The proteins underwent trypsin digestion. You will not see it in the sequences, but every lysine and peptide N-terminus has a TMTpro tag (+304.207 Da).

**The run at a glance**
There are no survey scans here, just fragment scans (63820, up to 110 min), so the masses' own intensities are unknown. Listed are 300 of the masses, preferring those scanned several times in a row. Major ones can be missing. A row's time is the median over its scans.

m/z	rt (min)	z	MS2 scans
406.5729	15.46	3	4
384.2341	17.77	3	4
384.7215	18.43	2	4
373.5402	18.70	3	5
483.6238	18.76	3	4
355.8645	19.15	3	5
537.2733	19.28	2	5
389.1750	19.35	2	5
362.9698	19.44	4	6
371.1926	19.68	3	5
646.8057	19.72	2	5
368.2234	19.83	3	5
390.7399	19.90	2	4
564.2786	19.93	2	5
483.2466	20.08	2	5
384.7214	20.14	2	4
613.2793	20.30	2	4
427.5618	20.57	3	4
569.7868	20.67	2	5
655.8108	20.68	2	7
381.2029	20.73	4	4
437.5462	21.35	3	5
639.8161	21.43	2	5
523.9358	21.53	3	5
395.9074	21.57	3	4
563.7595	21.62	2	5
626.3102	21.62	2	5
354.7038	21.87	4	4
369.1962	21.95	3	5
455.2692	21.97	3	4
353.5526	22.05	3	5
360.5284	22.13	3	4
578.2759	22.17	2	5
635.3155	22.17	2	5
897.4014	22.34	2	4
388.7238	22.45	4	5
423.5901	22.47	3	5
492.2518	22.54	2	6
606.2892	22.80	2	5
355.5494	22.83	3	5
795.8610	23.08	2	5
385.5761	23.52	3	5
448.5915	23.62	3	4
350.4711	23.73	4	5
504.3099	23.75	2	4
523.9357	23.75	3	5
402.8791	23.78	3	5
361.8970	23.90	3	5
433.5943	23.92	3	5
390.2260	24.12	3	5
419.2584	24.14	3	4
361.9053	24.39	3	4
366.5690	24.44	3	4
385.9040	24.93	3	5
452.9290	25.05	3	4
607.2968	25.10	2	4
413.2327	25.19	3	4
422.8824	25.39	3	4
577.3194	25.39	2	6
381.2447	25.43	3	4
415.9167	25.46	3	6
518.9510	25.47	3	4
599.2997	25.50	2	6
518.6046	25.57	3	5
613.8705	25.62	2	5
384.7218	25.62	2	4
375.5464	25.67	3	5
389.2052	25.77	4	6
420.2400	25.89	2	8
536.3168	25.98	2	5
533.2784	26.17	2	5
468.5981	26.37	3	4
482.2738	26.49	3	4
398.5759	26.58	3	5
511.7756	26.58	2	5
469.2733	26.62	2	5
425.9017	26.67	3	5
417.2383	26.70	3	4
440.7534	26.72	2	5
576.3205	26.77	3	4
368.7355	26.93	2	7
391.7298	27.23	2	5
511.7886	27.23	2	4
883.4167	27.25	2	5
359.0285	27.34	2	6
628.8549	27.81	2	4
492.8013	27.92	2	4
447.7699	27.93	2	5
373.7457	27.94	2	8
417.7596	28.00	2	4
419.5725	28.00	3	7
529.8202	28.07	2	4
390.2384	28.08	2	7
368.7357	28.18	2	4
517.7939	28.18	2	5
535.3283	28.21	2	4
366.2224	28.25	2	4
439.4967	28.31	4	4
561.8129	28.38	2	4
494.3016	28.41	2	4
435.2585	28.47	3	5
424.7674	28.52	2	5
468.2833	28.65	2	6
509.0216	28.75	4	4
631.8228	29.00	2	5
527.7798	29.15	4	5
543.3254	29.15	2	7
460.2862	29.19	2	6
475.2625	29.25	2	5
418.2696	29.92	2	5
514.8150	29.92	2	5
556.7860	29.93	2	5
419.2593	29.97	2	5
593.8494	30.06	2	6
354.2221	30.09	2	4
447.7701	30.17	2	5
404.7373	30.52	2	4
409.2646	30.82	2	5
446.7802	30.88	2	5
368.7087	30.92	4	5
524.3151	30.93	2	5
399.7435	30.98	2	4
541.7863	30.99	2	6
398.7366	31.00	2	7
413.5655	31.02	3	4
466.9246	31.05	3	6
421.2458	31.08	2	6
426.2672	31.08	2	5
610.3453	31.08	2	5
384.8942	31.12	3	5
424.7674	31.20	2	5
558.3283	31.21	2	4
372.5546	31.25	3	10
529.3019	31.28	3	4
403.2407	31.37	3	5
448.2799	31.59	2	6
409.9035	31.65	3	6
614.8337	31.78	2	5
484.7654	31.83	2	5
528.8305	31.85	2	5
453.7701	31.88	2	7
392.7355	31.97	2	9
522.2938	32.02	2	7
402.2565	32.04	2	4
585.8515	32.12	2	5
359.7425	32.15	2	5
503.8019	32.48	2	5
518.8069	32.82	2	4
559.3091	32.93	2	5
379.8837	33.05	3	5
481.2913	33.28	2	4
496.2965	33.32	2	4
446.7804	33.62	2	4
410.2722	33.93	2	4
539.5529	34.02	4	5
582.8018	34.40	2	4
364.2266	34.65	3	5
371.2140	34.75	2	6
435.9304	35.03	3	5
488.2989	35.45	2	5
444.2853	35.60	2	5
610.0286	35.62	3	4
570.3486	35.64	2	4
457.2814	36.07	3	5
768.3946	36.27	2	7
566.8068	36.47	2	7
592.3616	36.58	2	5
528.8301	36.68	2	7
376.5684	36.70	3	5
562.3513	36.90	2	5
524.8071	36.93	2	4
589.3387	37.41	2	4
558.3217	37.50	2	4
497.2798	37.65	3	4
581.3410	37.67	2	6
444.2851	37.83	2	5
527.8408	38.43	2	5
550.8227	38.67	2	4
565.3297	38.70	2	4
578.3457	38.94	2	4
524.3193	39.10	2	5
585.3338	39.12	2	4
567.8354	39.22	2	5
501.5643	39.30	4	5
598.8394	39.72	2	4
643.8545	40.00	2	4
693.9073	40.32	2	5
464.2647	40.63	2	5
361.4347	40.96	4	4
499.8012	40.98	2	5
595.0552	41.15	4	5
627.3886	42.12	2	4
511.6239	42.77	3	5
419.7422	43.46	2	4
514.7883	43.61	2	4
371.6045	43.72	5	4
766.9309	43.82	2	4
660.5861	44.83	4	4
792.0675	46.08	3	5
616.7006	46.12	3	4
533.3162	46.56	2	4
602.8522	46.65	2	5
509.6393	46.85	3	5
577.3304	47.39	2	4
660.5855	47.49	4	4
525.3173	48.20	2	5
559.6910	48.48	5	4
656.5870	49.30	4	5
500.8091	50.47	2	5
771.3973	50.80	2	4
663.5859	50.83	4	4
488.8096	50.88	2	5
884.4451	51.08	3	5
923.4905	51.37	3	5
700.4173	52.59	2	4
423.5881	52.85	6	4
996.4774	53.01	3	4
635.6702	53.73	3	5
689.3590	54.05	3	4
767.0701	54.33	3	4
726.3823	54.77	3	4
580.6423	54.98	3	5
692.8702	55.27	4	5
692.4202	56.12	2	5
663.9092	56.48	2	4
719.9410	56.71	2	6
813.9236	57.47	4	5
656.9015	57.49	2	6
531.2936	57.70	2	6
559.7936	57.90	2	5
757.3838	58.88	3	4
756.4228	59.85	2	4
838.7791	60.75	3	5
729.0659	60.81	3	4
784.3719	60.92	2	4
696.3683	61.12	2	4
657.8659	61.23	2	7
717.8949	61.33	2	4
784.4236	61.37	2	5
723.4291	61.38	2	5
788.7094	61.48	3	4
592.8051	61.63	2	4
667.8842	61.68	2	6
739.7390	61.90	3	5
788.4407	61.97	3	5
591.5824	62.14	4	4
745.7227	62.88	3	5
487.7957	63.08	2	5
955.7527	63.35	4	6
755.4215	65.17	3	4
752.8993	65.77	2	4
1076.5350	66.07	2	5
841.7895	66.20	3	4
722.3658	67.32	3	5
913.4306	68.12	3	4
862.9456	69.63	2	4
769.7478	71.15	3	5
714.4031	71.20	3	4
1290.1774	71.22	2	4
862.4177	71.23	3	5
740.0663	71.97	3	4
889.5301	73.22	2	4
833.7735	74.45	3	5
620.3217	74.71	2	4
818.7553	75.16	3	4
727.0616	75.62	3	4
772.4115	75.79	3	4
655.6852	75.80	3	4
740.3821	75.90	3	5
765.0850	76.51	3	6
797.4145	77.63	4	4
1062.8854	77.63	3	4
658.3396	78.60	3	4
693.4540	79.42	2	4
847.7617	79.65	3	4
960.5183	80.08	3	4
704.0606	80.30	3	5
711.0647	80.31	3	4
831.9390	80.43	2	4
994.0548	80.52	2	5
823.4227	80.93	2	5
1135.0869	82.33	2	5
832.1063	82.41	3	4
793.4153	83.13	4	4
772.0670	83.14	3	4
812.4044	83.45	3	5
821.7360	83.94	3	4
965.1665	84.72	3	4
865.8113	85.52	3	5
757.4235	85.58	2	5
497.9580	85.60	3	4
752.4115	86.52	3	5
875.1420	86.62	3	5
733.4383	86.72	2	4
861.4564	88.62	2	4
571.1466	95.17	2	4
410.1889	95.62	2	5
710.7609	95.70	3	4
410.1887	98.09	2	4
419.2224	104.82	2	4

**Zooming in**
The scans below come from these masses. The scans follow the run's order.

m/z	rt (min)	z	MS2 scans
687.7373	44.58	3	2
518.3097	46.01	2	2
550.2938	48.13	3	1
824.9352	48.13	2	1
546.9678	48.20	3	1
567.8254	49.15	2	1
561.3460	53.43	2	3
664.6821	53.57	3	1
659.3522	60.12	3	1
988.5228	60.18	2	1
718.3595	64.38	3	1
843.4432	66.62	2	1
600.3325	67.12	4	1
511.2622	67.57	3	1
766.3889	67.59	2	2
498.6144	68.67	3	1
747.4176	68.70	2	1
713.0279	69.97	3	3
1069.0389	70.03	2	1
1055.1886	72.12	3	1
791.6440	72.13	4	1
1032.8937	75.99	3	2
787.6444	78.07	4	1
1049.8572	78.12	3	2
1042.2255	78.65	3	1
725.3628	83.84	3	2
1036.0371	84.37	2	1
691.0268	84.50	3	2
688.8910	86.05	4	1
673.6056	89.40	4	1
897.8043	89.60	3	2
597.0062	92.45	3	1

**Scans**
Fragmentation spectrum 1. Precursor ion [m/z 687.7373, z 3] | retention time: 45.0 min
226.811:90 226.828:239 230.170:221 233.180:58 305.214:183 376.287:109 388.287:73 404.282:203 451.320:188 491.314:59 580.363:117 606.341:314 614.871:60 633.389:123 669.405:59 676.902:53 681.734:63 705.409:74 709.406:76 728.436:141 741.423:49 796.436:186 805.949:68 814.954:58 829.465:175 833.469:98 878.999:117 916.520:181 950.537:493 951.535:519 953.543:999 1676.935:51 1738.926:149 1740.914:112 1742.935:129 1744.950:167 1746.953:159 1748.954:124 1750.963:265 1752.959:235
Best candidate: VSDVQKSEEK, 99%
Identified fragments: 451.320 -> y1 +K, 580.363 -> y2 +E, 709.406 -> y3 +E, 796.436 -> y4 +S, 614.871 -> y5²⁺ +K, 728.436 -> y7²⁺ +VQ, 829.465 -> y9²⁺ +SD, 404.282 -> b1 +V, 491.314 -> b2 +S, 606.341 -> b3 +D, 705.409 -> b4 +V, 833.469 -> b5 +Q, 633.389 -> b6²⁺ +K, 676.902 -> b7²⁺ +S, 741.423 -> b8²⁺ +E, 805.949 -> b9²⁺ +E, 376.287 -> a1, 681.734 -> precursor-H2O³⁺, 305.214 -> tag ion

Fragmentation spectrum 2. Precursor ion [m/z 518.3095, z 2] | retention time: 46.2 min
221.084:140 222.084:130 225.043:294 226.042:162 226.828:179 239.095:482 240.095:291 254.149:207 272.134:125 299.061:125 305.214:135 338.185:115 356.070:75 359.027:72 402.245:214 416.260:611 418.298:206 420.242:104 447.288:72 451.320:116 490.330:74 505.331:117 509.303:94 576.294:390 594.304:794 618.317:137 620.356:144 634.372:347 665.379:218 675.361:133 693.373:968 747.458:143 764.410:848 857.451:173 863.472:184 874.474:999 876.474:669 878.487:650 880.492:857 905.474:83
Best candidate: unassigned

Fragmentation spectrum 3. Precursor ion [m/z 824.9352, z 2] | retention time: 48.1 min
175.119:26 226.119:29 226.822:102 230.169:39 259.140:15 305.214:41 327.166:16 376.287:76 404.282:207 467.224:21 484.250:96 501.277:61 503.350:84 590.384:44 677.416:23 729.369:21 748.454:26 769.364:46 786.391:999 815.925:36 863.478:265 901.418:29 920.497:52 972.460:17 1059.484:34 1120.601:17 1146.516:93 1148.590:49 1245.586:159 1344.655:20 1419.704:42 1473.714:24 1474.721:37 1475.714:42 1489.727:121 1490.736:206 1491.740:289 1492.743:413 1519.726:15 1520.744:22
Best candidate: VVSSADGPMPQTR, 99%
Identified fragments: 175.119 -> y1 +R, 501.277 -> y4 +PQT, 729.369 -> y6 +PM, 786.391 -> y7 +G, 901.418 -> y8 +D, 972.460 -> y9 +A, 1059.484 -> y10 +S, 1146.516 -> y11 +S, 1245.586 -> y12 +V, 404.282 -> b1 +V, 503.350 -> b2 +V, 590.384 -> b3 +S, 677.416 -> b4 +S, 748.454 -> b5 +A, 863.478 -> b6 +D, 920.497 -> b7 +G, 1148.590 -> b9 +PM, 259.140 -> y2-NH3, 484.250 -> y4-NH3, 769.364 -> y7-NH3, 376.287 -> a1, 1120.601 -> a9, 815.925 -> precursor-H2O²⁺, 226.119 -> PQ internal, 327.166 -> PQT internal, 305.214 -> tag ion

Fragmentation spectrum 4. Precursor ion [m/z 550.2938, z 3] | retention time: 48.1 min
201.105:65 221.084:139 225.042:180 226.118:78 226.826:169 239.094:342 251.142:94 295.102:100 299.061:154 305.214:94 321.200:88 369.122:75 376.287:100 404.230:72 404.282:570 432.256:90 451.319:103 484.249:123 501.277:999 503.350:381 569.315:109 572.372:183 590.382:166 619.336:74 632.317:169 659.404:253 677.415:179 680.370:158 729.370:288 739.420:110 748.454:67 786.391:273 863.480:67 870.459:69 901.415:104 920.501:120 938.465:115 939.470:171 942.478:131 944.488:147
Same neutral mass as scan 3, in a different charge state and at about the same time. Shared peaks include scan 3's b4, b5, b6, b7, y4, y6, y7 and y8.
Best candidate: VVSSADGPMPQTR, 99%
Identified fragments: 501.277 -> y4, 251.142 -> y4²⁺, 632.317 -> y5 +M, 729.370 -> y6 +P, 786.391 -> y7 +G, 901.415 -> y8 +D, 404.282 -> b1 +V, 503.350 -> b2 +V, 590.382 -> b3 +S, 677.415 -> b4 +S, 748.454 -> b5 +A, 863.480 -> b6 +D, 920.501 -> b7 +G, 484.249 -> y4-NH3, 572.372 -> b3-H2O, 659.404 -> b4-H2O, 376.287 -> a1, 226.118 -> PQ internal, 305.214 -> tag ion

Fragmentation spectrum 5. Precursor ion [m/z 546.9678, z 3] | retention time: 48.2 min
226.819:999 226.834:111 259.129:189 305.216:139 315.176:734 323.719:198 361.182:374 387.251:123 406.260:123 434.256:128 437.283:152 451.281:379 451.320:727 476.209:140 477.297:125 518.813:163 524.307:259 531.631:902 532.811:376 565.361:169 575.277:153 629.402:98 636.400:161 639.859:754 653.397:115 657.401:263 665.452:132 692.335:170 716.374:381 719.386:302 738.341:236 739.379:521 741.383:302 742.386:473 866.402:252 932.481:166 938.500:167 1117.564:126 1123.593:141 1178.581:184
Best candidate: RGGVVQYVDAS(fo)R, 85%
Identified fragments: 361.182 -> y3 +AS(fo)R, 476.209 -> y4 +D, 575.277 -> y5 +V, 738.341 -> y6 +Y, 866.402 -> y7 +Q, 1178.581 -> y11, 387.251 -> b5²⁺, 451.281 -> b6²⁺ +Q, 532.811 -> b7²⁺ +Y, 639.859 -> b9²⁺ +VD, 657.401 -> b4-NH3, 305.216 -> tag ion

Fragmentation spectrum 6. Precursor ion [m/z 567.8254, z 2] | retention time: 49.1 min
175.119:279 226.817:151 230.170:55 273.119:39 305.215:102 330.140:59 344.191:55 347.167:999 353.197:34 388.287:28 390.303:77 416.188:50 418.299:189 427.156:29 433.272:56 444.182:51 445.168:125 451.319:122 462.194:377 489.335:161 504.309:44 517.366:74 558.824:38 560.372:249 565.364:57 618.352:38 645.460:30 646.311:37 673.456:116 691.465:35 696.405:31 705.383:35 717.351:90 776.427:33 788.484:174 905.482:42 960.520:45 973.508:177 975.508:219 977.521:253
Best candidate: IAAIN(deam)GDR, 99%
Identified fragments: 175.119 -> y1 +R, 347.167 -> y3 +GD, 462.194 -> y4 +N(deam), 646.311 -> y6 +AI, 717.351 -> y7 +A, 418.299 -> b1 +I, 489.335 -> b2 +A, 560.372 -> b3 +A, 673.456 -> b4 +I, 788.484 -> b5 +N(deam), 273.119 -> y2-NH3, 330.140 -> y3-NH3, 444.182 -> y4-H2O, 445.168 -> y4-NH3, 390.303 -> a1, 645.460 -> a4, 558.824 -> precursor-H2O²⁺, 305.215 -> tag ion

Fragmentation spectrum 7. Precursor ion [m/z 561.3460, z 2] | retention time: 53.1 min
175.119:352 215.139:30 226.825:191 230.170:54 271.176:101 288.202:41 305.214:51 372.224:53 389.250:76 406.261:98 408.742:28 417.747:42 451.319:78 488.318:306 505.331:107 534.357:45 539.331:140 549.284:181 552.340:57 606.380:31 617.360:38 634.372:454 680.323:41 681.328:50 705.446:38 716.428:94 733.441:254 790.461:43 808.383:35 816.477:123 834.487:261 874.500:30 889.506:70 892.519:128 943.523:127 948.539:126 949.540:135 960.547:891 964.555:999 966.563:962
Best candidate: TVEVTLR, 99%
Identified fragments: 175.119 -> y1 +R, 288.202 -> y2 +L, 389.250 -> y3 +T, 488.318 -> y4 +V, 617.360 -> y5 +E, 716.428 -> y6 +V, 406.261 -> b1 +T, 505.331 -> b2 +V, 634.372 -> b3 +E, 733.441 -> b4 +V, 834.487 -> b5 +T, 271.176 -> y2-NH3, 372.224 -> y3-NH3, 816.477 -> b5-H2O, 606.380 -> a3, 705.446 -> a4, 552.340 -> precursor-H2O²⁺, 305.214 -> tag ion

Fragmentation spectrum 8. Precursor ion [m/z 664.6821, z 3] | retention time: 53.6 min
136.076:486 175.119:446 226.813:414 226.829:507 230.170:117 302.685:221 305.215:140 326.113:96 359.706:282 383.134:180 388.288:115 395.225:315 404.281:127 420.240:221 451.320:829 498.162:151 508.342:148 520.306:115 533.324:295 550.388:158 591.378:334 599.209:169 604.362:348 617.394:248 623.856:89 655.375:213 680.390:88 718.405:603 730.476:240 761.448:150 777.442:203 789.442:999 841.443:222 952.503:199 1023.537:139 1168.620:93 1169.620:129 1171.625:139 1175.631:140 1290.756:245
Best candidate: DLANAYAQGEGM(ox)K, 99%
Identified fragments: 451.320 -> y1 +K, 655.375 -> y3 +GM(ox), 841.443 -> y5 +GE, 420.240 -> b1 +D, 533.324 -> b2 +L, 604.362 -> b3 +A, 718.405 -> b4 +N, 789.442 -> b5 +A, 952.503 -> b6 +Y, 1023.537 -> b7 +A, 591.378 -> y3-CH4SO, 777.442 -> y5-CH4SO, 761.448 -> a5, 136.076 -> Imm-Y, 305.215 -> tag ion

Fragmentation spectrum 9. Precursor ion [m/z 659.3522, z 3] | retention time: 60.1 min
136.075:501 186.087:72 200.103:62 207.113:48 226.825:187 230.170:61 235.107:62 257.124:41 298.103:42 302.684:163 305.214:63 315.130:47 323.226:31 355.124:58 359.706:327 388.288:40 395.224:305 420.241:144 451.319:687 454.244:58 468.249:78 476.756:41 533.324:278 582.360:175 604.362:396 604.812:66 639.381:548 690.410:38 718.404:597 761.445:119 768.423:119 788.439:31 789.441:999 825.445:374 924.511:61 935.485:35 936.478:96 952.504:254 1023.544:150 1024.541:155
Against scan 8, the neutral mass is about 15.99 Da lighter. Shared peaks include that scan's b1, b2, b3, b4, b5, b6, b7 and y1. Moved by the same mass: that scan's y3 to 639.381, y5 to 825.445.
Best candidate: DLANAYAQGEGMK, 99%
Identified fragments: 451.319 -> y1 +K, 582.360 -> y2 +M, 639.381 -> y3 +G, 768.423 -> y4 +E, 825.445 -> y5 +G, 1024.541 -> y7 +AQ, 420.241 -> b1 +D, 533.324 -> b2 +L, 604.362 -> b3 +A, 718.404 -> b4 +N, 789.441 -> b5 +A, 952.504 -> b6 +Y, 1023.544 -> b7 +A, 936.478 -> y6-NH3, 468.249 -> y6-H2O²⁺, 935.485 -> b6-NH3, 690.410 -> a4, 761.445 -> a5, 924.511 -> a6, 186.087 -> AN internal, 200.103 -> AQ internal, 207.113 -> AY-CO internal, 235.107 -> AY internal, 257.124 -> ANA internal, 315.130 -> QGE internal, 136.075 -> Imm-Y, 305.214 -> tag ion

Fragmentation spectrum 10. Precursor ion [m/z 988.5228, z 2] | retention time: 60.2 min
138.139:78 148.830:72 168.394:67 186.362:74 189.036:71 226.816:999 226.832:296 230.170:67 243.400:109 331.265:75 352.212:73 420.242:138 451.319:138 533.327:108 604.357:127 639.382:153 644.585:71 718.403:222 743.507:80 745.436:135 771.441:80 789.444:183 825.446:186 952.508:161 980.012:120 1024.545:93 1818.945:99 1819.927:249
Same neutral mass as scan 9, at another charge and at about the same time. Shared peaks include that scan's b3, b4, b5, b6, y1, y3, y5 and y7.
Best candidate: DLANAYAQGEGMK, 99%
Identified fragments: 451.319 -> y1 +K, 639.382 -> y3 +GM, 825.446 -> y5 +GE, 1024.545 -> y7 +AQ, 420.242 -> b1 +D, 533.327 -> b2 +L, 604.357 -> b3 +A, 718.403 -> b4 +N, 789.444 -> b5 +A, 952.508 -> b6 +Y, 771.441 -> b5-H2O, 980.012 -> precursor-NH3²⁺

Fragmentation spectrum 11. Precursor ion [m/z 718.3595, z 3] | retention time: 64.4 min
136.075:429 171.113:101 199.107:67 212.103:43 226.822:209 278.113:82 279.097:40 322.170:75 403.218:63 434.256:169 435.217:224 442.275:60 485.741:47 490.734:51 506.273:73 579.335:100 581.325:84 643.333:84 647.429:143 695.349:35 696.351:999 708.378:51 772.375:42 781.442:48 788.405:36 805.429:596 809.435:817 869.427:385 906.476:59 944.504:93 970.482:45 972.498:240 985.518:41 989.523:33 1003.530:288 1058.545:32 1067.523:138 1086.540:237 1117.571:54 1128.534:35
Best candidate: EFDLYNPTPEHAM(ox)LR, 99%
Identified fragments: 506.273 -> y4, 643.333 -> y5 +H, 322.170 -> y5²⁺, 772.375 -> y6 +E, 869.427 -> y7 +P, 435.217 -> y7²⁺, 970.482 -> y8 +T, 485.741 -> y8²⁺, 1067.523 -> y9 +P, 434.256 -> b1 +E, 581.325 -> b2 +F, 696.351 -> b3 +D, 809.435 -> b4 +L, 972.498 -> b5 +Y, 1086.540 -> b6 +N, 442.275 -> y4-CH4SO, 579.335 -> y5-CH4SO, 708.378 -> y6-CH4SO, 805.429 -> y7-CH4SO, 403.218 -> y7-CH4SO²⁺, 906.476 -> y8-CH4SO, 1003.530 -> y9-CH4SO, 1117.571 -> y10-CH4SO, 781.442 -> a4, 944.504 -> a5, 1058.545 -> a6, 171.113 -> PT-CO internal, 199.107 -> PT internal, 212.103 -> NP internal, 278.113 -> YN internal, 136.075 -> Imm-Y

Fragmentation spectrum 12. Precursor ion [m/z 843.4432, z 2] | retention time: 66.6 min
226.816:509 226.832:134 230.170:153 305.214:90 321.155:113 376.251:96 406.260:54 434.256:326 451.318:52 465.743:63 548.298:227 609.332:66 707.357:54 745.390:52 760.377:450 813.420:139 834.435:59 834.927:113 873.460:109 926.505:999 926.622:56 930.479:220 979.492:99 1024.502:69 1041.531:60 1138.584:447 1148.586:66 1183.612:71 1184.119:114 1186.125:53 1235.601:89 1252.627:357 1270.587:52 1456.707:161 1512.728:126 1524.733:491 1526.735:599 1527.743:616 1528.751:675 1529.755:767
Best candidate: ENPDIGFATVYR, 99%
Identified fragments: 609.332 -> y5, 813.420 -> y7 +GF, 926.505 -> y8 +I, 1041.531 -> y9 +D, 1138.584 -> y10 +P, 1252.627 -> y11 +N, 434.256 -> b1 +E, 548.298 -> b2 +N, 760.377 -> b4 +PD, 873.460 -> b5 +I, 930.479 -> b6 +G, 1148.586 -> b8 +FA, 321.155 -> y2-NH3, 1024.502 -> y9-NH3, 1235.601 -> y11-NH3, 406.260 -> a1, 834.435 -> precursor-H2O²⁺, 834.927 -> precursor-NH3²⁺, 305.214 -> tag ion

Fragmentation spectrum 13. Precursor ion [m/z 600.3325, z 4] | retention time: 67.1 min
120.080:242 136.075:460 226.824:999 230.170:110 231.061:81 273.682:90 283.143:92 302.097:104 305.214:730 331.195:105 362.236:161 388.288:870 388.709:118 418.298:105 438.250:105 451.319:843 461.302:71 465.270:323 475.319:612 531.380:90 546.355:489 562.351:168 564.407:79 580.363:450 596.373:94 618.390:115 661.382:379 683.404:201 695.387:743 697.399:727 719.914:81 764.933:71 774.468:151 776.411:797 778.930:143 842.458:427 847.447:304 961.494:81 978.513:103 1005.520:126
Best candidate: GLADDANKYFDEK, 99%
Identified fragments: 451.319 -> y1 +K, 580.363 -> y2 +E, 695.387 -> y3 +D, 842.458 -> y4 +F, 1005.520 -> y5 +Y, 362.236 -> b1 +G, 475.319 -> b2 +L, 546.355 -> b3 +A, 661.382 -> b4 +D, 776.411 -> b5 +D, 847.447 -> b6 +A, 961.494 -> b7 +N, 697.399 -> b8²⁺ +K, 778.930 -> b9²⁺ +Y, 562.351 -> y2-H2O, 231.061 -> DD internal, 302.097 -> ADD internal, 596.373 -> KY internal, 618.390 -> ANK internal, 120.080 -> Imm-F, 136.075 -> Imm-Y, 305.214 -> tag ion

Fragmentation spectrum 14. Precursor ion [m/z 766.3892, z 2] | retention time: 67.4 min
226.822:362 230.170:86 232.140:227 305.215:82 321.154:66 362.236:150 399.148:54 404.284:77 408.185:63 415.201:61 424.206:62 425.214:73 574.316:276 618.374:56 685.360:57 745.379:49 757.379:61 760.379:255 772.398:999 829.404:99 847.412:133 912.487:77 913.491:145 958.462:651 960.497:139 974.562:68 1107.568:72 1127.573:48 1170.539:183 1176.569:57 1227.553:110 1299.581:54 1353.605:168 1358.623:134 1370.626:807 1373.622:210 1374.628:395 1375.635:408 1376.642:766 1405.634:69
Best candidate: GPDADSLFSYR, 99%
Identified fragments: 425.214 -> y3 +SYR, 685.360 -> y5 +LF, 772.398 -> y6 +S, 958.462 -> y8 +AD, 1170.539 -> y10 +PD, 362.236 -> b1 +G, 574.316 -> b3 +PD, 760.379 -> b5 +AD, 847.412 -> b6 +S, 960.497 -> b7 +L, 1107.568 -> b8 +F, 321.154 -> y2-NH3, 408.185 -> y3-NH3, 829.404 -> b6-H2O, 757.379 -> precursor-H2O²⁺, 399.148 -> PDAD internal, 305.215 -> tag ion

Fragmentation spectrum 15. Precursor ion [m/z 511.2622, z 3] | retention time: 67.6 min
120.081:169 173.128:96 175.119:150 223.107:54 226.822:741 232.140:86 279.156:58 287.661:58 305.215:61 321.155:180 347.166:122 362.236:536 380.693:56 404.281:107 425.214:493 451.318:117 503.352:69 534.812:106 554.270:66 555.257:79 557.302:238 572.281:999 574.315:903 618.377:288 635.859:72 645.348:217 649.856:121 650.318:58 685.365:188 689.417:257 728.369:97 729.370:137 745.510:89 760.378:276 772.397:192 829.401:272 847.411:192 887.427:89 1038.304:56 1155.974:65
Same neutral mass as scan 14, at another charge and at about the same time. The peaks in common include scan 14's b1, b3, b5, b6, y3, y5 and y6.
Best candidate: GPDADSLFSYR, 99%
Identified fragments: 175.119 -> y1 +R, 425.214 -> y3 +SY, 572.281 -> y4 +F, 685.365 -> y5 +L, 772.397 -> y6 +S, 887.427 -> y7 +D, 362.236 -> b1 +G, 574.315 -> b3 +PD, 645.348 -> b4 +A, 760.378 -> b5 +D, 847.411 -> b6 +S, 321.155 -> y2-NH3, 554.270 -> y4-H2O, 555.257 -> y4-NH3, 829.401 -> b6-H2O, 120.081 -> Imm-F, 305.215 -> tag ion
Probable second peptide in the scan: VVDALGNPIDGR, 3+, precursor 510.62. Ions: 232.140 -> y2, 347.166 -> y3, 503.352 -> b2, 557.302 -> y5, 618.377 -> b3, 689.417 -> b4, 728.369 -> y7

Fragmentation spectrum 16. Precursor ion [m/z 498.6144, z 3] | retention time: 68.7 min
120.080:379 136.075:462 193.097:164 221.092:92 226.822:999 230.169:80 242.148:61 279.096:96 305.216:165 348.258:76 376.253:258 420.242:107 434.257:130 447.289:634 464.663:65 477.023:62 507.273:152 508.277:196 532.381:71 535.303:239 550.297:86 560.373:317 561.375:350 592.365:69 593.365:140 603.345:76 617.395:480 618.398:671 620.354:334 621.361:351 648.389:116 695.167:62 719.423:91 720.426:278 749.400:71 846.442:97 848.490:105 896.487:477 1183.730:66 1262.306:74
Best candidate: ETIPQAFIDR, 90%
Identified fragments: 550.297 -> y4, 749.400 -> y6 +QA, 846.442 -> y7 +P, 434.257 -> b1 +E, 535.303 -> b2 +T, 648.389 -> b3 +I, 120.080 -> Imm-F, 305.216 -> tag ion

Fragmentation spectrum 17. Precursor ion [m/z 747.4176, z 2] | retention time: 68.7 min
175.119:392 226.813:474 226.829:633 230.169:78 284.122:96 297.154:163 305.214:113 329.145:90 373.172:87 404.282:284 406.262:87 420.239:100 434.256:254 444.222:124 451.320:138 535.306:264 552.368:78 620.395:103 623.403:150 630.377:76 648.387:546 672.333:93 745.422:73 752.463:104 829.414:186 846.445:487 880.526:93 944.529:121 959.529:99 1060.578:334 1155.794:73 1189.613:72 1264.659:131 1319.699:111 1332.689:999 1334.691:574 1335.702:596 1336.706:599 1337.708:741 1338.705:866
Same neutral mass as scan 16, at another charge and at about the same time. Shared peaks include scan 16's b1, b2, b3 and y7.
Best candidate: ETIPQAFIDR, 99%
Identified fragments: 175.119 -> y1 +R, 846.445 -> y7, 959.529 -> y8 +I, 1060.578 -> y9 +T, 434.256 -> b1 +E, 535.306 -> b2 +T, 648.387 -> b3 +I, 944.529 -> b6 +PQA, 829.414 -> y7-NH3, 630.377 -> b3-H2O, 406.262 -> a1, 620.395 -> a3, 297.154 -> PQA internal, 444.222 -> PQAF internal, 672.333 -> PQAFID internal, 305.214 -> tag ion

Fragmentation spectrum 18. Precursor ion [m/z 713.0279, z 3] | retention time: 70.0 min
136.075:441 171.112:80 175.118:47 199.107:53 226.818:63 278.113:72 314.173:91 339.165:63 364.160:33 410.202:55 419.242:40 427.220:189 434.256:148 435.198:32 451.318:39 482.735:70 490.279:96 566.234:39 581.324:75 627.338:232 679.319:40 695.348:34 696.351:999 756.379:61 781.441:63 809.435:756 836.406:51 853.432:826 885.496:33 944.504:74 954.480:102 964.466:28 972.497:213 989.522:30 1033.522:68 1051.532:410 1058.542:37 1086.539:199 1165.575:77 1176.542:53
Compared with scan 11, this peptide measures about 15.99 Da lighter. Recurring here: scan 11's b1, b2, b3, b4, b5 and b6. Shifted by that mass, divided by the ion's charge: scan 11's y4 to 490.279, y5 to 627.338, y5²⁺ to 314.173, y6 to 756.379, y7 to 853.432.
Best candidate: EFDLYNPTPEHAMLR, 99%
Identified fragments: 175.118 -> y1 +R, 419.242 -> y3 +ML, 490.279 -> y4 +A, 627.338 -> y5 +H, 314.173 -> y5²⁺, 756.379 -> y6 +E, 853.432 -> y7 +P, 427.220 -> y7²⁺, 954.480 -> y8 +T, 1051.532 -> y9 +P, 1165.575 -> y10 +N, 434.256 -> b1 +E, 581.324 -> b2 +F, 696.351 -> b3 +D, 809.435 -> b4 +L, 972.497 -> b5 +Y, 1086.539 -> b6 +N, 836.406 -> y7-NH3, 1033.522 -> y9-H2O, 781.441 -> a4, 944.504 -> a5, 1058.542 -> a6, 171.112 -> PT-CO internal, 199.107 -> PT internal, 278.113 -> YN internal, 364.160 -> PEH internal, 410.202 -> NPTP internal, 435.198 -> PEHA internal, 566.234 -> PEHAM internal, 679.319 -> PEHAML internal, 136.075 -> Imm-Y

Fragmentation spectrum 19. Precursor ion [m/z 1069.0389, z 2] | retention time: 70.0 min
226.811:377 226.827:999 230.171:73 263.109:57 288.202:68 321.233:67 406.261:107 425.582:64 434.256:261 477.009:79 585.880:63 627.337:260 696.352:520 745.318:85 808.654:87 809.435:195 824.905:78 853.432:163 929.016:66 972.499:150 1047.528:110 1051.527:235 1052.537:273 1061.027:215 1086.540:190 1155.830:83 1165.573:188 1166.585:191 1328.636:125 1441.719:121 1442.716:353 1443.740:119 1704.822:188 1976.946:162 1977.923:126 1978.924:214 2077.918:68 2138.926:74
The same neutral mass as scan 18, at another charge and at about the same time. Shared peaks include scan 18's b3, b4, b5, b6, y5, y7, y9 and y10.
Best candidate: EFDLYNPTPEHAMLR, 99%
Identified fragments: 288.202 -> y2 +LR, 627.337 -> y5 +HAM, 853.432 -> y7 +PE, 1051.527 -> y9 +PT, 1165.573 -> y10 +N, 1328.636 -> y11 +Y, 1441.719 -> y12 +L, 434.256 -> b1 +E, 696.352 -> b3 +FD, 809.435 -> b4 +L, 972.499 -> b5 +Y, 1086.540 -> b6 +N, 406.261 -> a1, 1052.537 -> y9 13C, 1166.585 -> y10 13C

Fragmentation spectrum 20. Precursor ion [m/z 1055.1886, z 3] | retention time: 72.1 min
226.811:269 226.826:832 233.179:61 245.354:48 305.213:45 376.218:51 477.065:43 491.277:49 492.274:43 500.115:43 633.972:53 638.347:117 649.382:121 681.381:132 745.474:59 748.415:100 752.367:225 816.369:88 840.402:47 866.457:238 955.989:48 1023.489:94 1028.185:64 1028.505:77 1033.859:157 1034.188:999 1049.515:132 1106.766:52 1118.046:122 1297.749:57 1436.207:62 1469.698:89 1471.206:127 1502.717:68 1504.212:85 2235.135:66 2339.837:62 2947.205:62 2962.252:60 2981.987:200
Best candidate: GEFIDGQGSEESFDIKPM(ox)YYAR, 90%
Identified fragments: 816.369 -> y6, 681.381 -> y8²⁺ +IK, 1028.505 -> y14²⁺, 491.277 -> b2 +GE, 638.347 -> b3 +F, 866.457 -> b5 +ID, 752.367 -> y6-CH4SO, 1297.749 -> y8-CH4SO, 649.382 -> y8-CH4SO²⁺, 1033.859 -> precursor-CH4SO³⁺, 1049.515 -> precursor-NH3³⁺, 305.213 -> tag ion

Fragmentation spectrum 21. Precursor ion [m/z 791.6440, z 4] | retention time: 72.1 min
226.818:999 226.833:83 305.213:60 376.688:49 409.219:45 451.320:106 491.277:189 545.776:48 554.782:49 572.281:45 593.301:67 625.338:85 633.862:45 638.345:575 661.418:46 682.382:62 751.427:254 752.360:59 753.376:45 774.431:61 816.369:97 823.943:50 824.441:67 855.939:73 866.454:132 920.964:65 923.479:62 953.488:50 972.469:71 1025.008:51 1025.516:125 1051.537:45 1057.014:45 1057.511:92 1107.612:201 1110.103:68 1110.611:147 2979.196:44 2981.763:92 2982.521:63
The same neutral mass as scan 20, at another charge and at about the same time. Recurring here: that scan's b2, b3, b5 and y6.
Best candidate: GEFIDGQGSEESFDIKPM(ox)YYAR, 90%
Identified fragments: 409.219 -> y3 +YAR, 572.281 -> y4 +Y, 816.369 -> y6 +PM(ox), 855.939 -> y11²⁺, 1057.014 -> y15²⁺, 491.277 -> b2 +GE, 638.345 -> b3 +F, 751.427 -> b4 +I, 866.454 -> b5 +D, 923.479 -> b6 +G, 1051.537 -> b7 +Q, 823.943 -> y11-CH4SO²⁺, 1025.008 -> y15-CH4SO²⁺, 661.418 -> DIK internal, 305.213 -> tag ion, 824.441 -> y11-CH4SO²⁺ 13C, 1057.511 -> y15²⁺ 13C

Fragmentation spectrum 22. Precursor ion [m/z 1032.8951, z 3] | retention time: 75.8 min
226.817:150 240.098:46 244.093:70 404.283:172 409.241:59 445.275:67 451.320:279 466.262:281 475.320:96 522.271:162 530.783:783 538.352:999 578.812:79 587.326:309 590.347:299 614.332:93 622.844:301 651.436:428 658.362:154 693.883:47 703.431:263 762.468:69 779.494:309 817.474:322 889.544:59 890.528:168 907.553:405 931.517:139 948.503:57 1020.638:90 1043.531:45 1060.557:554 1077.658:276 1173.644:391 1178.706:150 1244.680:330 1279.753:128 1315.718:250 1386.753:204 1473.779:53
Best candidate: VADLNNEIAAASSEQTTGIQQISK, 99%
Identified fragments: 451.320 -> y1 +K, 538.352 -> y2 +S, 651.436 -> y3 +I, 779.494 -> y4 +Q, 907.553 -> y5 +Q, 1020.638 -> y6 +I, 1077.658 -> y7 +G, 1178.706 -> y8 +T, 1279.753 -> y9 +T, 404.283 -> b1 +V, 475.320 -> b2 +A, 590.347 -> b3 +D, 703.431 -> b4 +L, 817.474 -> b5 +N, 931.517 -> b6 +N, 1060.557 -> b7 +E, 1173.644 -> b8 +I, 1244.680 -> b9 +A, 1315.718 -> b10 +A, 1386.753 -> b11 +A, 1473.779 -> b12 +S, 762.468 -> y4-NH3, 889.544 -> y5-H2O, 890.528 -> y5-NH3, 445.275 -> y5-H2O²⁺, 1043.531 -> b7-NH3, 244.093 -> NE internal

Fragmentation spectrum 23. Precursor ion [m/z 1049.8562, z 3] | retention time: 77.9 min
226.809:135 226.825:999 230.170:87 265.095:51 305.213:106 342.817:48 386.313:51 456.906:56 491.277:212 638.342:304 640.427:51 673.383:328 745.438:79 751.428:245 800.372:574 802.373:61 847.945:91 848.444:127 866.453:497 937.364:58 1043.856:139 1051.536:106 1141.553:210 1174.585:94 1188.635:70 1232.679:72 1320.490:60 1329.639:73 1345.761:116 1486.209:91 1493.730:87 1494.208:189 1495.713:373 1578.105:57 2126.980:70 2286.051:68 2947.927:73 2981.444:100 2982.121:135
Against scan 20, this peptide measures about 16.00 Da lighter. Recurring here: scan 20's b2, b3 and b5. Moved by the same mass, divided by the ion's charge: scan 20's y6 to 800.372, y8²⁺ to 673.383.
Best candidate: GEFIDGQGSEESFDIKPMYYAR, 90%
Identified fragments: 800.372 -> y6, 1232.679 -> y7 +K, 1345.761 -> y8 +I, 673.383 -> y8²⁺, 847.945 -> y11²⁺ +SFD, 1141.553 -> y17²⁺, 491.277 -> b2 +GE, 638.342 -> b3 +F, 751.428 -> b4 +I, 866.453 -> b5 +D, 1051.536 -> b7 +GQ, 1174.585 -> b16²⁺, 848.444 -> b5-H2O, 1043.856 -> precursor-H2O³⁺, 305.213 -> tag ion

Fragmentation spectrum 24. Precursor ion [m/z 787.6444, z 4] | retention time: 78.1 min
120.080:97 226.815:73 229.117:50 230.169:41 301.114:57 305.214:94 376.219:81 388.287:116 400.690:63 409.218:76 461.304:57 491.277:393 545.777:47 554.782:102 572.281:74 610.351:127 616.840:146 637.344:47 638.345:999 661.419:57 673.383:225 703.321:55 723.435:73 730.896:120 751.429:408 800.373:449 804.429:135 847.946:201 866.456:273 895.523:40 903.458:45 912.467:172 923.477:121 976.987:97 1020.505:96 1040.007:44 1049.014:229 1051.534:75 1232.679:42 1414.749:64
Same neutral mass as scan 23, at another charge and at about the same time. The peaks in common include that scan's b3, b4, b5, b7, y6, y7, y8²⁺ and y11²⁺.
Best candidate: GEFIDGQGSEESFDIKPMYYAR, 99%
Identified fragments: 409.218 -> y3 +YAR, 572.281 -> y4 +Y, 703.321 -> y5 +M, 800.373 -> y6 +P, 400.690 -> y6²⁺, 1232.679 -> y7 +K, 616.840 -> y7²⁺, 673.383 -> y8²⁺ +I, 730.896 -> y9²⁺ +D, 804.429 -> y10²⁺ +F, 847.946 -> y11²⁺ +S, 912.467 -> y12²⁺ +E, 976.987 -> y13²⁺ +E, 1020.505 -> y14²⁺ +S, 1049.014 -> y15²⁺ +G, 491.277 -> b2 +GE, 638.345 -> b3 +F, 751.429 -> b4 +I, 866.456 -> b5 +D, 923.477 -> b6 +G, 1051.534 -> b7 +Q, 903.458 -> y12-H2O²⁺, 1040.007 -> y15-H2O²⁺, 610.351 -> a3, 723.435 -> a4, 229.117 -> ID internal, 301.114 -> DGQ internal, 661.419 -> DIK internal, 120.080 -> Imm-F, 305.214 -> tag ion

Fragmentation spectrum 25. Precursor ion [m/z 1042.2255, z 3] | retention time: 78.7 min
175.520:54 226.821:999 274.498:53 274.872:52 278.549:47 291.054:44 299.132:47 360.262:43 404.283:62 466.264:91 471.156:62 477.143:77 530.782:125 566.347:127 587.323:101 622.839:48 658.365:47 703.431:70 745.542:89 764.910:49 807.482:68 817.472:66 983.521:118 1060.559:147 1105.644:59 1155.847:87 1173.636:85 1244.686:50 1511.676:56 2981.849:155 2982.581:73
Best candidate: VADLNNEIAAASSEQTTGIQQIS(fo)K, 40%
Identified fragments: 566.347 -> y2 +S(fo)K, 807.482 -> y4 +QI, 1105.644 -> y7 +GIQ, 404.283 -> b1 +V, 703.431 -> b4 +ADL, 817.472 -> b5 +N, 1060.559 -> b7 +NE, 1173.636 -> b8 +I, 1244.686 -> b9 +A

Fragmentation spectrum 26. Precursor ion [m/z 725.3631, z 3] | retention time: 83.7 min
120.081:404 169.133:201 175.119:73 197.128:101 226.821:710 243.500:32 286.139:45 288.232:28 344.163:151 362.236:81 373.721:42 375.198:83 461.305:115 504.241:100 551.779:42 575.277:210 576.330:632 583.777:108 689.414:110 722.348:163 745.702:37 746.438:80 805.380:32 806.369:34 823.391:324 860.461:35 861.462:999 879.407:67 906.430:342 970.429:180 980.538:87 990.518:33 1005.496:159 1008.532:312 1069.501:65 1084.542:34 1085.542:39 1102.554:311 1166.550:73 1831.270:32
Best candidate: GVDLGDFPVM(ox)TFAEAER, 99%
Identified fragments: 175.119 -> y1 +R, 375.198 -> y3 +AE, 504.241 -> y4 +E, 575.277 -> y5 +A, 722.348 -> y6 +F, 823.391 -> y7 +T, 970.429 -> y8 +M(ox), 1069.501 -> y9 +V, 1166.550 -> y10 +P, 583.777 -> y10²⁺, 362.236 -> b1 +G, 461.305 -> b2 +V, 576.330 -> b3 +D, 689.414 -> b4 +L, 746.438 -> b5 +G, 861.462 -> b6 +D, 1008.532 -> b7 +F, 805.380 -> y7-H2O, 806.369 -> y7-NH3, 906.430 -> y8-CH4SO, 1005.496 -> y9-CH4SO, 1102.554 -> y10-CH4SO, 551.779 -> y10-CH4SO²⁺, 990.518 -> b7-H2O, 980.538 -> a7, 169.133 -> PV-CO internal, 197.128 -> PV internal, 286.139 -> DLG internal, 344.163 -> PVM(ox) internal, 120.081 -> Imm-F

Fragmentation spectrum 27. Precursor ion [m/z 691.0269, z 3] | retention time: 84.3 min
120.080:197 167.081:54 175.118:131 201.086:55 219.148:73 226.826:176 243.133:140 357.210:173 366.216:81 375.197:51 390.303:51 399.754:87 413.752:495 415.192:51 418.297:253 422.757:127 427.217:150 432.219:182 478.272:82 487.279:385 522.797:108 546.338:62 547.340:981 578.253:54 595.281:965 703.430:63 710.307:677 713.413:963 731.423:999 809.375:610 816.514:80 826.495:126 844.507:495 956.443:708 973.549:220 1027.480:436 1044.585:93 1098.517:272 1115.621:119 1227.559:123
Best candidate: IEPSLEAAFVDYGAER, 99%
Identified fragments: 175.118 -> y1 +R, 375.197 -> y3 +AE, 432.219 -> y4 +G, 595.281 -> y5 +Y, 710.307 -> y6 +D, 809.375 -> y7 +V, 956.443 -> y8 +F, 1027.480 -> y9 +A, 1098.517 -> y10 +A, 1227.559 -> y11 +E, 418.297 -> b1 +I, 547.340 -> b2 +E, 731.423 -> b4 +PS, 844.507 -> b5 +L, 973.549 -> b6 +E, 1044.585 -> b7 +A, 1115.621 -> b8 +A, 415.192 -> y4-NH3, 578.253 -> y5-NH3, 713.413 -> b4-H2O, 826.495 -> b5-H2O, 390.303 -> a1, 703.430 -> a4, 816.514 -> a5, 201.086 -> EA internal, 243.133 -> LE internal, 427.217 -> EPSL internal, 120.080 -> Imm-F

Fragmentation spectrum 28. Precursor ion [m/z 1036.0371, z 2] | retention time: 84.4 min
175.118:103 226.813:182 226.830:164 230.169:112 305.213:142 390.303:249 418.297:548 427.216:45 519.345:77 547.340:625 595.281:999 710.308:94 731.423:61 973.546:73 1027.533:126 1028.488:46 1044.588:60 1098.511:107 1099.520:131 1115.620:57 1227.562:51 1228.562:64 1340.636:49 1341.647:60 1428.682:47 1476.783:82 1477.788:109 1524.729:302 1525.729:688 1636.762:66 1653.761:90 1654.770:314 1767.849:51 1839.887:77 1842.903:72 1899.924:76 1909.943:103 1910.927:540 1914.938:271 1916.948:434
The same neutral mass as scan 27, at another charge and at about the same time. The peaks in common include scan 27's b6, b7, b8, y1, y5, y6, y10 and y11.
Best candidate: IEPSLEAAFVDYGAER, 99%
Identified fragments: 175.118 -> y1 +R, 595.281 -> y5, 710.308 -> y6 +D, 1098.511 -> y10, 1227.562 -> y11 +E, 1340.636 -> y12 +L, 1524.729 -> y14 +PS, 1653.761 -> y15 +E, 418.297 -> b1 +I, 547.340 -> b2 +E, 731.423 -> b4 +PS, 973.546 -> b6 +LE, 1044.588 -> b7 +A, 1115.620 -> b8 +A, 1476.783 -> b11 +FVD, 390.303 -> a1, 519.345 -> a2, 427.216 -> EPSL internal, 305.213 -> tag ion, 1099.520 -> y10 13C, 1228.562 -> y11 13C, 1341.647 -> y12 13C, 1477.788 -> b11 13C

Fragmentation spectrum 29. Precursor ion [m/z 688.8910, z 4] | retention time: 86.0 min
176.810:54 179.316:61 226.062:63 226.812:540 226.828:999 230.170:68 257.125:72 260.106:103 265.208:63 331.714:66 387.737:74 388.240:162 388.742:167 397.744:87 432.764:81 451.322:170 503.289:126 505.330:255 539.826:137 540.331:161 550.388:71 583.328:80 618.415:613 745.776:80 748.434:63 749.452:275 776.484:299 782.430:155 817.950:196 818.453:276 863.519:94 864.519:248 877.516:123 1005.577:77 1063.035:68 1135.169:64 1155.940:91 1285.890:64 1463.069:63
Best candidate: TVLMQQIANAITHNHPEVK, 99%
Identified fragments: 451.322 -> y1 +K, 550.388 -> y2 +V, 776.484 -> y4 +PE, 388.742 -> y4²⁺, 782.430 -> y11²⁺, 817.950 -> y12²⁺ +A, 583.328 -> y13³⁺ +I, 505.330 -> b2 +TV, 618.415 -> b3 +L, 749.452 -> b4 +M, 877.516 -> b5 +Q, 1005.577 -> b6 +Q, 257.125 -> ANA internal, 818.453 -> y12²⁺ 13C

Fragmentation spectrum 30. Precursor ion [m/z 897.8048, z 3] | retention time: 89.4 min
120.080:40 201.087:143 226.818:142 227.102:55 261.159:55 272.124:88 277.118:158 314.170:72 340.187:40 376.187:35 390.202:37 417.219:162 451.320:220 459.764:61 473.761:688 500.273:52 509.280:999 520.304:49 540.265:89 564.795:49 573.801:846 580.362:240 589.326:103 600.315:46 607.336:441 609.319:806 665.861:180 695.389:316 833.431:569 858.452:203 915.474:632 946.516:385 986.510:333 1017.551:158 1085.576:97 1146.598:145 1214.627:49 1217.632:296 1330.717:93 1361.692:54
Best candidate: NTSPEIAEAIFEVAGYDEK, 99%
Identified fragments: 451.320 -> y1 +K, 580.362 -> y2 +E, 695.389 -> y3 +D, 858.452 -> y4 +Y, 915.474 -> y5 +G, 986.510 -> y6 +A, 1085.576 -> y7 +V, 1214.627 -> y8 +E, 1361.692 -> y9 +F, 520.304 -> b2 +NT, 607.336 -> b3 +S, 833.431 -> b5 +PE, 946.516 -> b6 +I, 1017.551 -> b7 +A, 1146.598 -> b8 +E, 1217.632 -> b9 +A, 1330.717 -> b10 +I, 589.326 -> b3-H2O, 201.087 -> AE internal, 227.102 -> PE internal, 261.159 -> IF internal, 272.124 -> AEA internal, 277.118 -> FE internal, 314.170 -> EIA internal, 340.187 -> PEI internal, 376.187 -> FEV internal, 390.202 -> IFE internal, 540.265 -> PEIAE internal, 120.080 -> Imm-F

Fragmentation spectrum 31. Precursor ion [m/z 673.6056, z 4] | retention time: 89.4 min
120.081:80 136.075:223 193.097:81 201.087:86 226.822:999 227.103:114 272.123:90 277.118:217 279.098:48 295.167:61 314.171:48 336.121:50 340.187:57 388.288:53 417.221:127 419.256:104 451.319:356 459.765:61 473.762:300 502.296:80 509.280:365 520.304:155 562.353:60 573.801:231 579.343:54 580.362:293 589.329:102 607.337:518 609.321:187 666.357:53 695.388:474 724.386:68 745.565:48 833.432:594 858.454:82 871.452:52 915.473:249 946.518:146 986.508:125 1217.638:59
The same neutral mass as scan 30, at another charge and at about the same time. The peaks in common include that scan's b6, b9, y1, y2, y3, y4, y5 and y6.
Best candidate: NTSPEIAEAIFEVAGYDEK, 99%
Identified fragments: 451.319 -> y1 +K, 580.362 -> y2 +E, 695.388 -> y3 +D, 858.454 -> y4 +Y, 915.473 -> y5 +G, 986.508 -> y6 +A, 419.256 -> b1 +N, 520.304 -> b2 +T, 607.337 -> b3 +S, 833.432 -> b5 +PE, 946.518 -> b6 +I, 1217.638 -> b9 +AEA, 562.353 -> y2-H2O, 502.296 -> b2-H2O, 589.329 -> b3-H2O, 579.343 -> a3, 201.087 -> AE internal, 227.103 -> PE internal, 272.123 -> AEA internal, 277.118 -> FE internal, 279.098 -> YD internal, 314.171 -> EIA internal, 336.121 -> GYD internal, 340.187 -> PEI internal, 120.081 -> Imm-F, 136.075 -> Imm-Y

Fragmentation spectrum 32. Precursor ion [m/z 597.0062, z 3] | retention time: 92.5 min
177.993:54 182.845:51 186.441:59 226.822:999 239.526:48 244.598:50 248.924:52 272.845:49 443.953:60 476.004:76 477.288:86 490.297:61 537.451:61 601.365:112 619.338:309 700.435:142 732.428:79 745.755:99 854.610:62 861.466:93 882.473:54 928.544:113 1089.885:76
Best candidate: ANELEEVVLEAIR, 99%
Identified fragments: 601.365 -> y5, 700.435 -> y6 +V, 928.544 -> y8 +EV, 490.297 -> b2 +AN, 619.338 -> b3 +E, 732.428 -> b4 +L, 861.466 -> b5 +E

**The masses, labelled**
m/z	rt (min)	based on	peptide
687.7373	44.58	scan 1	VSDVQKSEEK
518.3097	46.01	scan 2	not assigned
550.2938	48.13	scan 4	VVSSADGPMPQTR
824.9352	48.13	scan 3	VVSSADGPMPQTR
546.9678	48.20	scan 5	RGGVVQYVDAS(fo)R
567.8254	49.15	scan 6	IAAIN(deam)GDR
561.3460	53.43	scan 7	TVEVTLR
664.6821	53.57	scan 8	DLANAYAQGEGM(ox)K
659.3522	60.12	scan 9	DLANAYAQGEGMK
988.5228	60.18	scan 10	DLANAYAQGEGMK
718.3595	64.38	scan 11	EFDLYNPTPEHAM(ox)LR
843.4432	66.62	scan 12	ENPDIGFATVYR
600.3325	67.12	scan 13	GLADDANKYFDEK
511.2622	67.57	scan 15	GPDADSLFSYR
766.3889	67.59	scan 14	GPDADSLFSYR
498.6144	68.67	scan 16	ETIPQAFIDR
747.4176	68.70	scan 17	ETIPQAFIDR
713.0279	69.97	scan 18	EFDLYNPTPEHAMLR
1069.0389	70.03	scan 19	EFDLYNPTPEHAMLR
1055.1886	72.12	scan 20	GEFIDGQGSEESFDIKPM(ox)YYAR
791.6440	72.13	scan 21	GEFIDGQGSEESFDIKPM(ox)YYAR
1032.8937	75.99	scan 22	VADLNNEIAAASSEQTTGIQQISK
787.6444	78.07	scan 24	GEFIDGQGSEESFDIKPMYYAR
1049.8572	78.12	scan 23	GEFIDGQGSEESFDIKPMYYAR
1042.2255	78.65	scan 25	VADLNNEIAAASSEQTTGIQQIS(fo)K (only a guess)
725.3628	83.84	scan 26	GVDLGDFPVM(ox)TFAEAER
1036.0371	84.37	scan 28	IEPSLEAAFVDYGAER
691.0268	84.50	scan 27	IEPSLEAAFVDYGAER
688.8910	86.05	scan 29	TVLMQQIANAITHNHPEVK
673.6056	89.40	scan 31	NTSPEIAEAIFEVAGYDEK
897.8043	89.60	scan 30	NTSPEIAEAIFEVAGYDEK
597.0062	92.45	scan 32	ANELEEVVLEAIR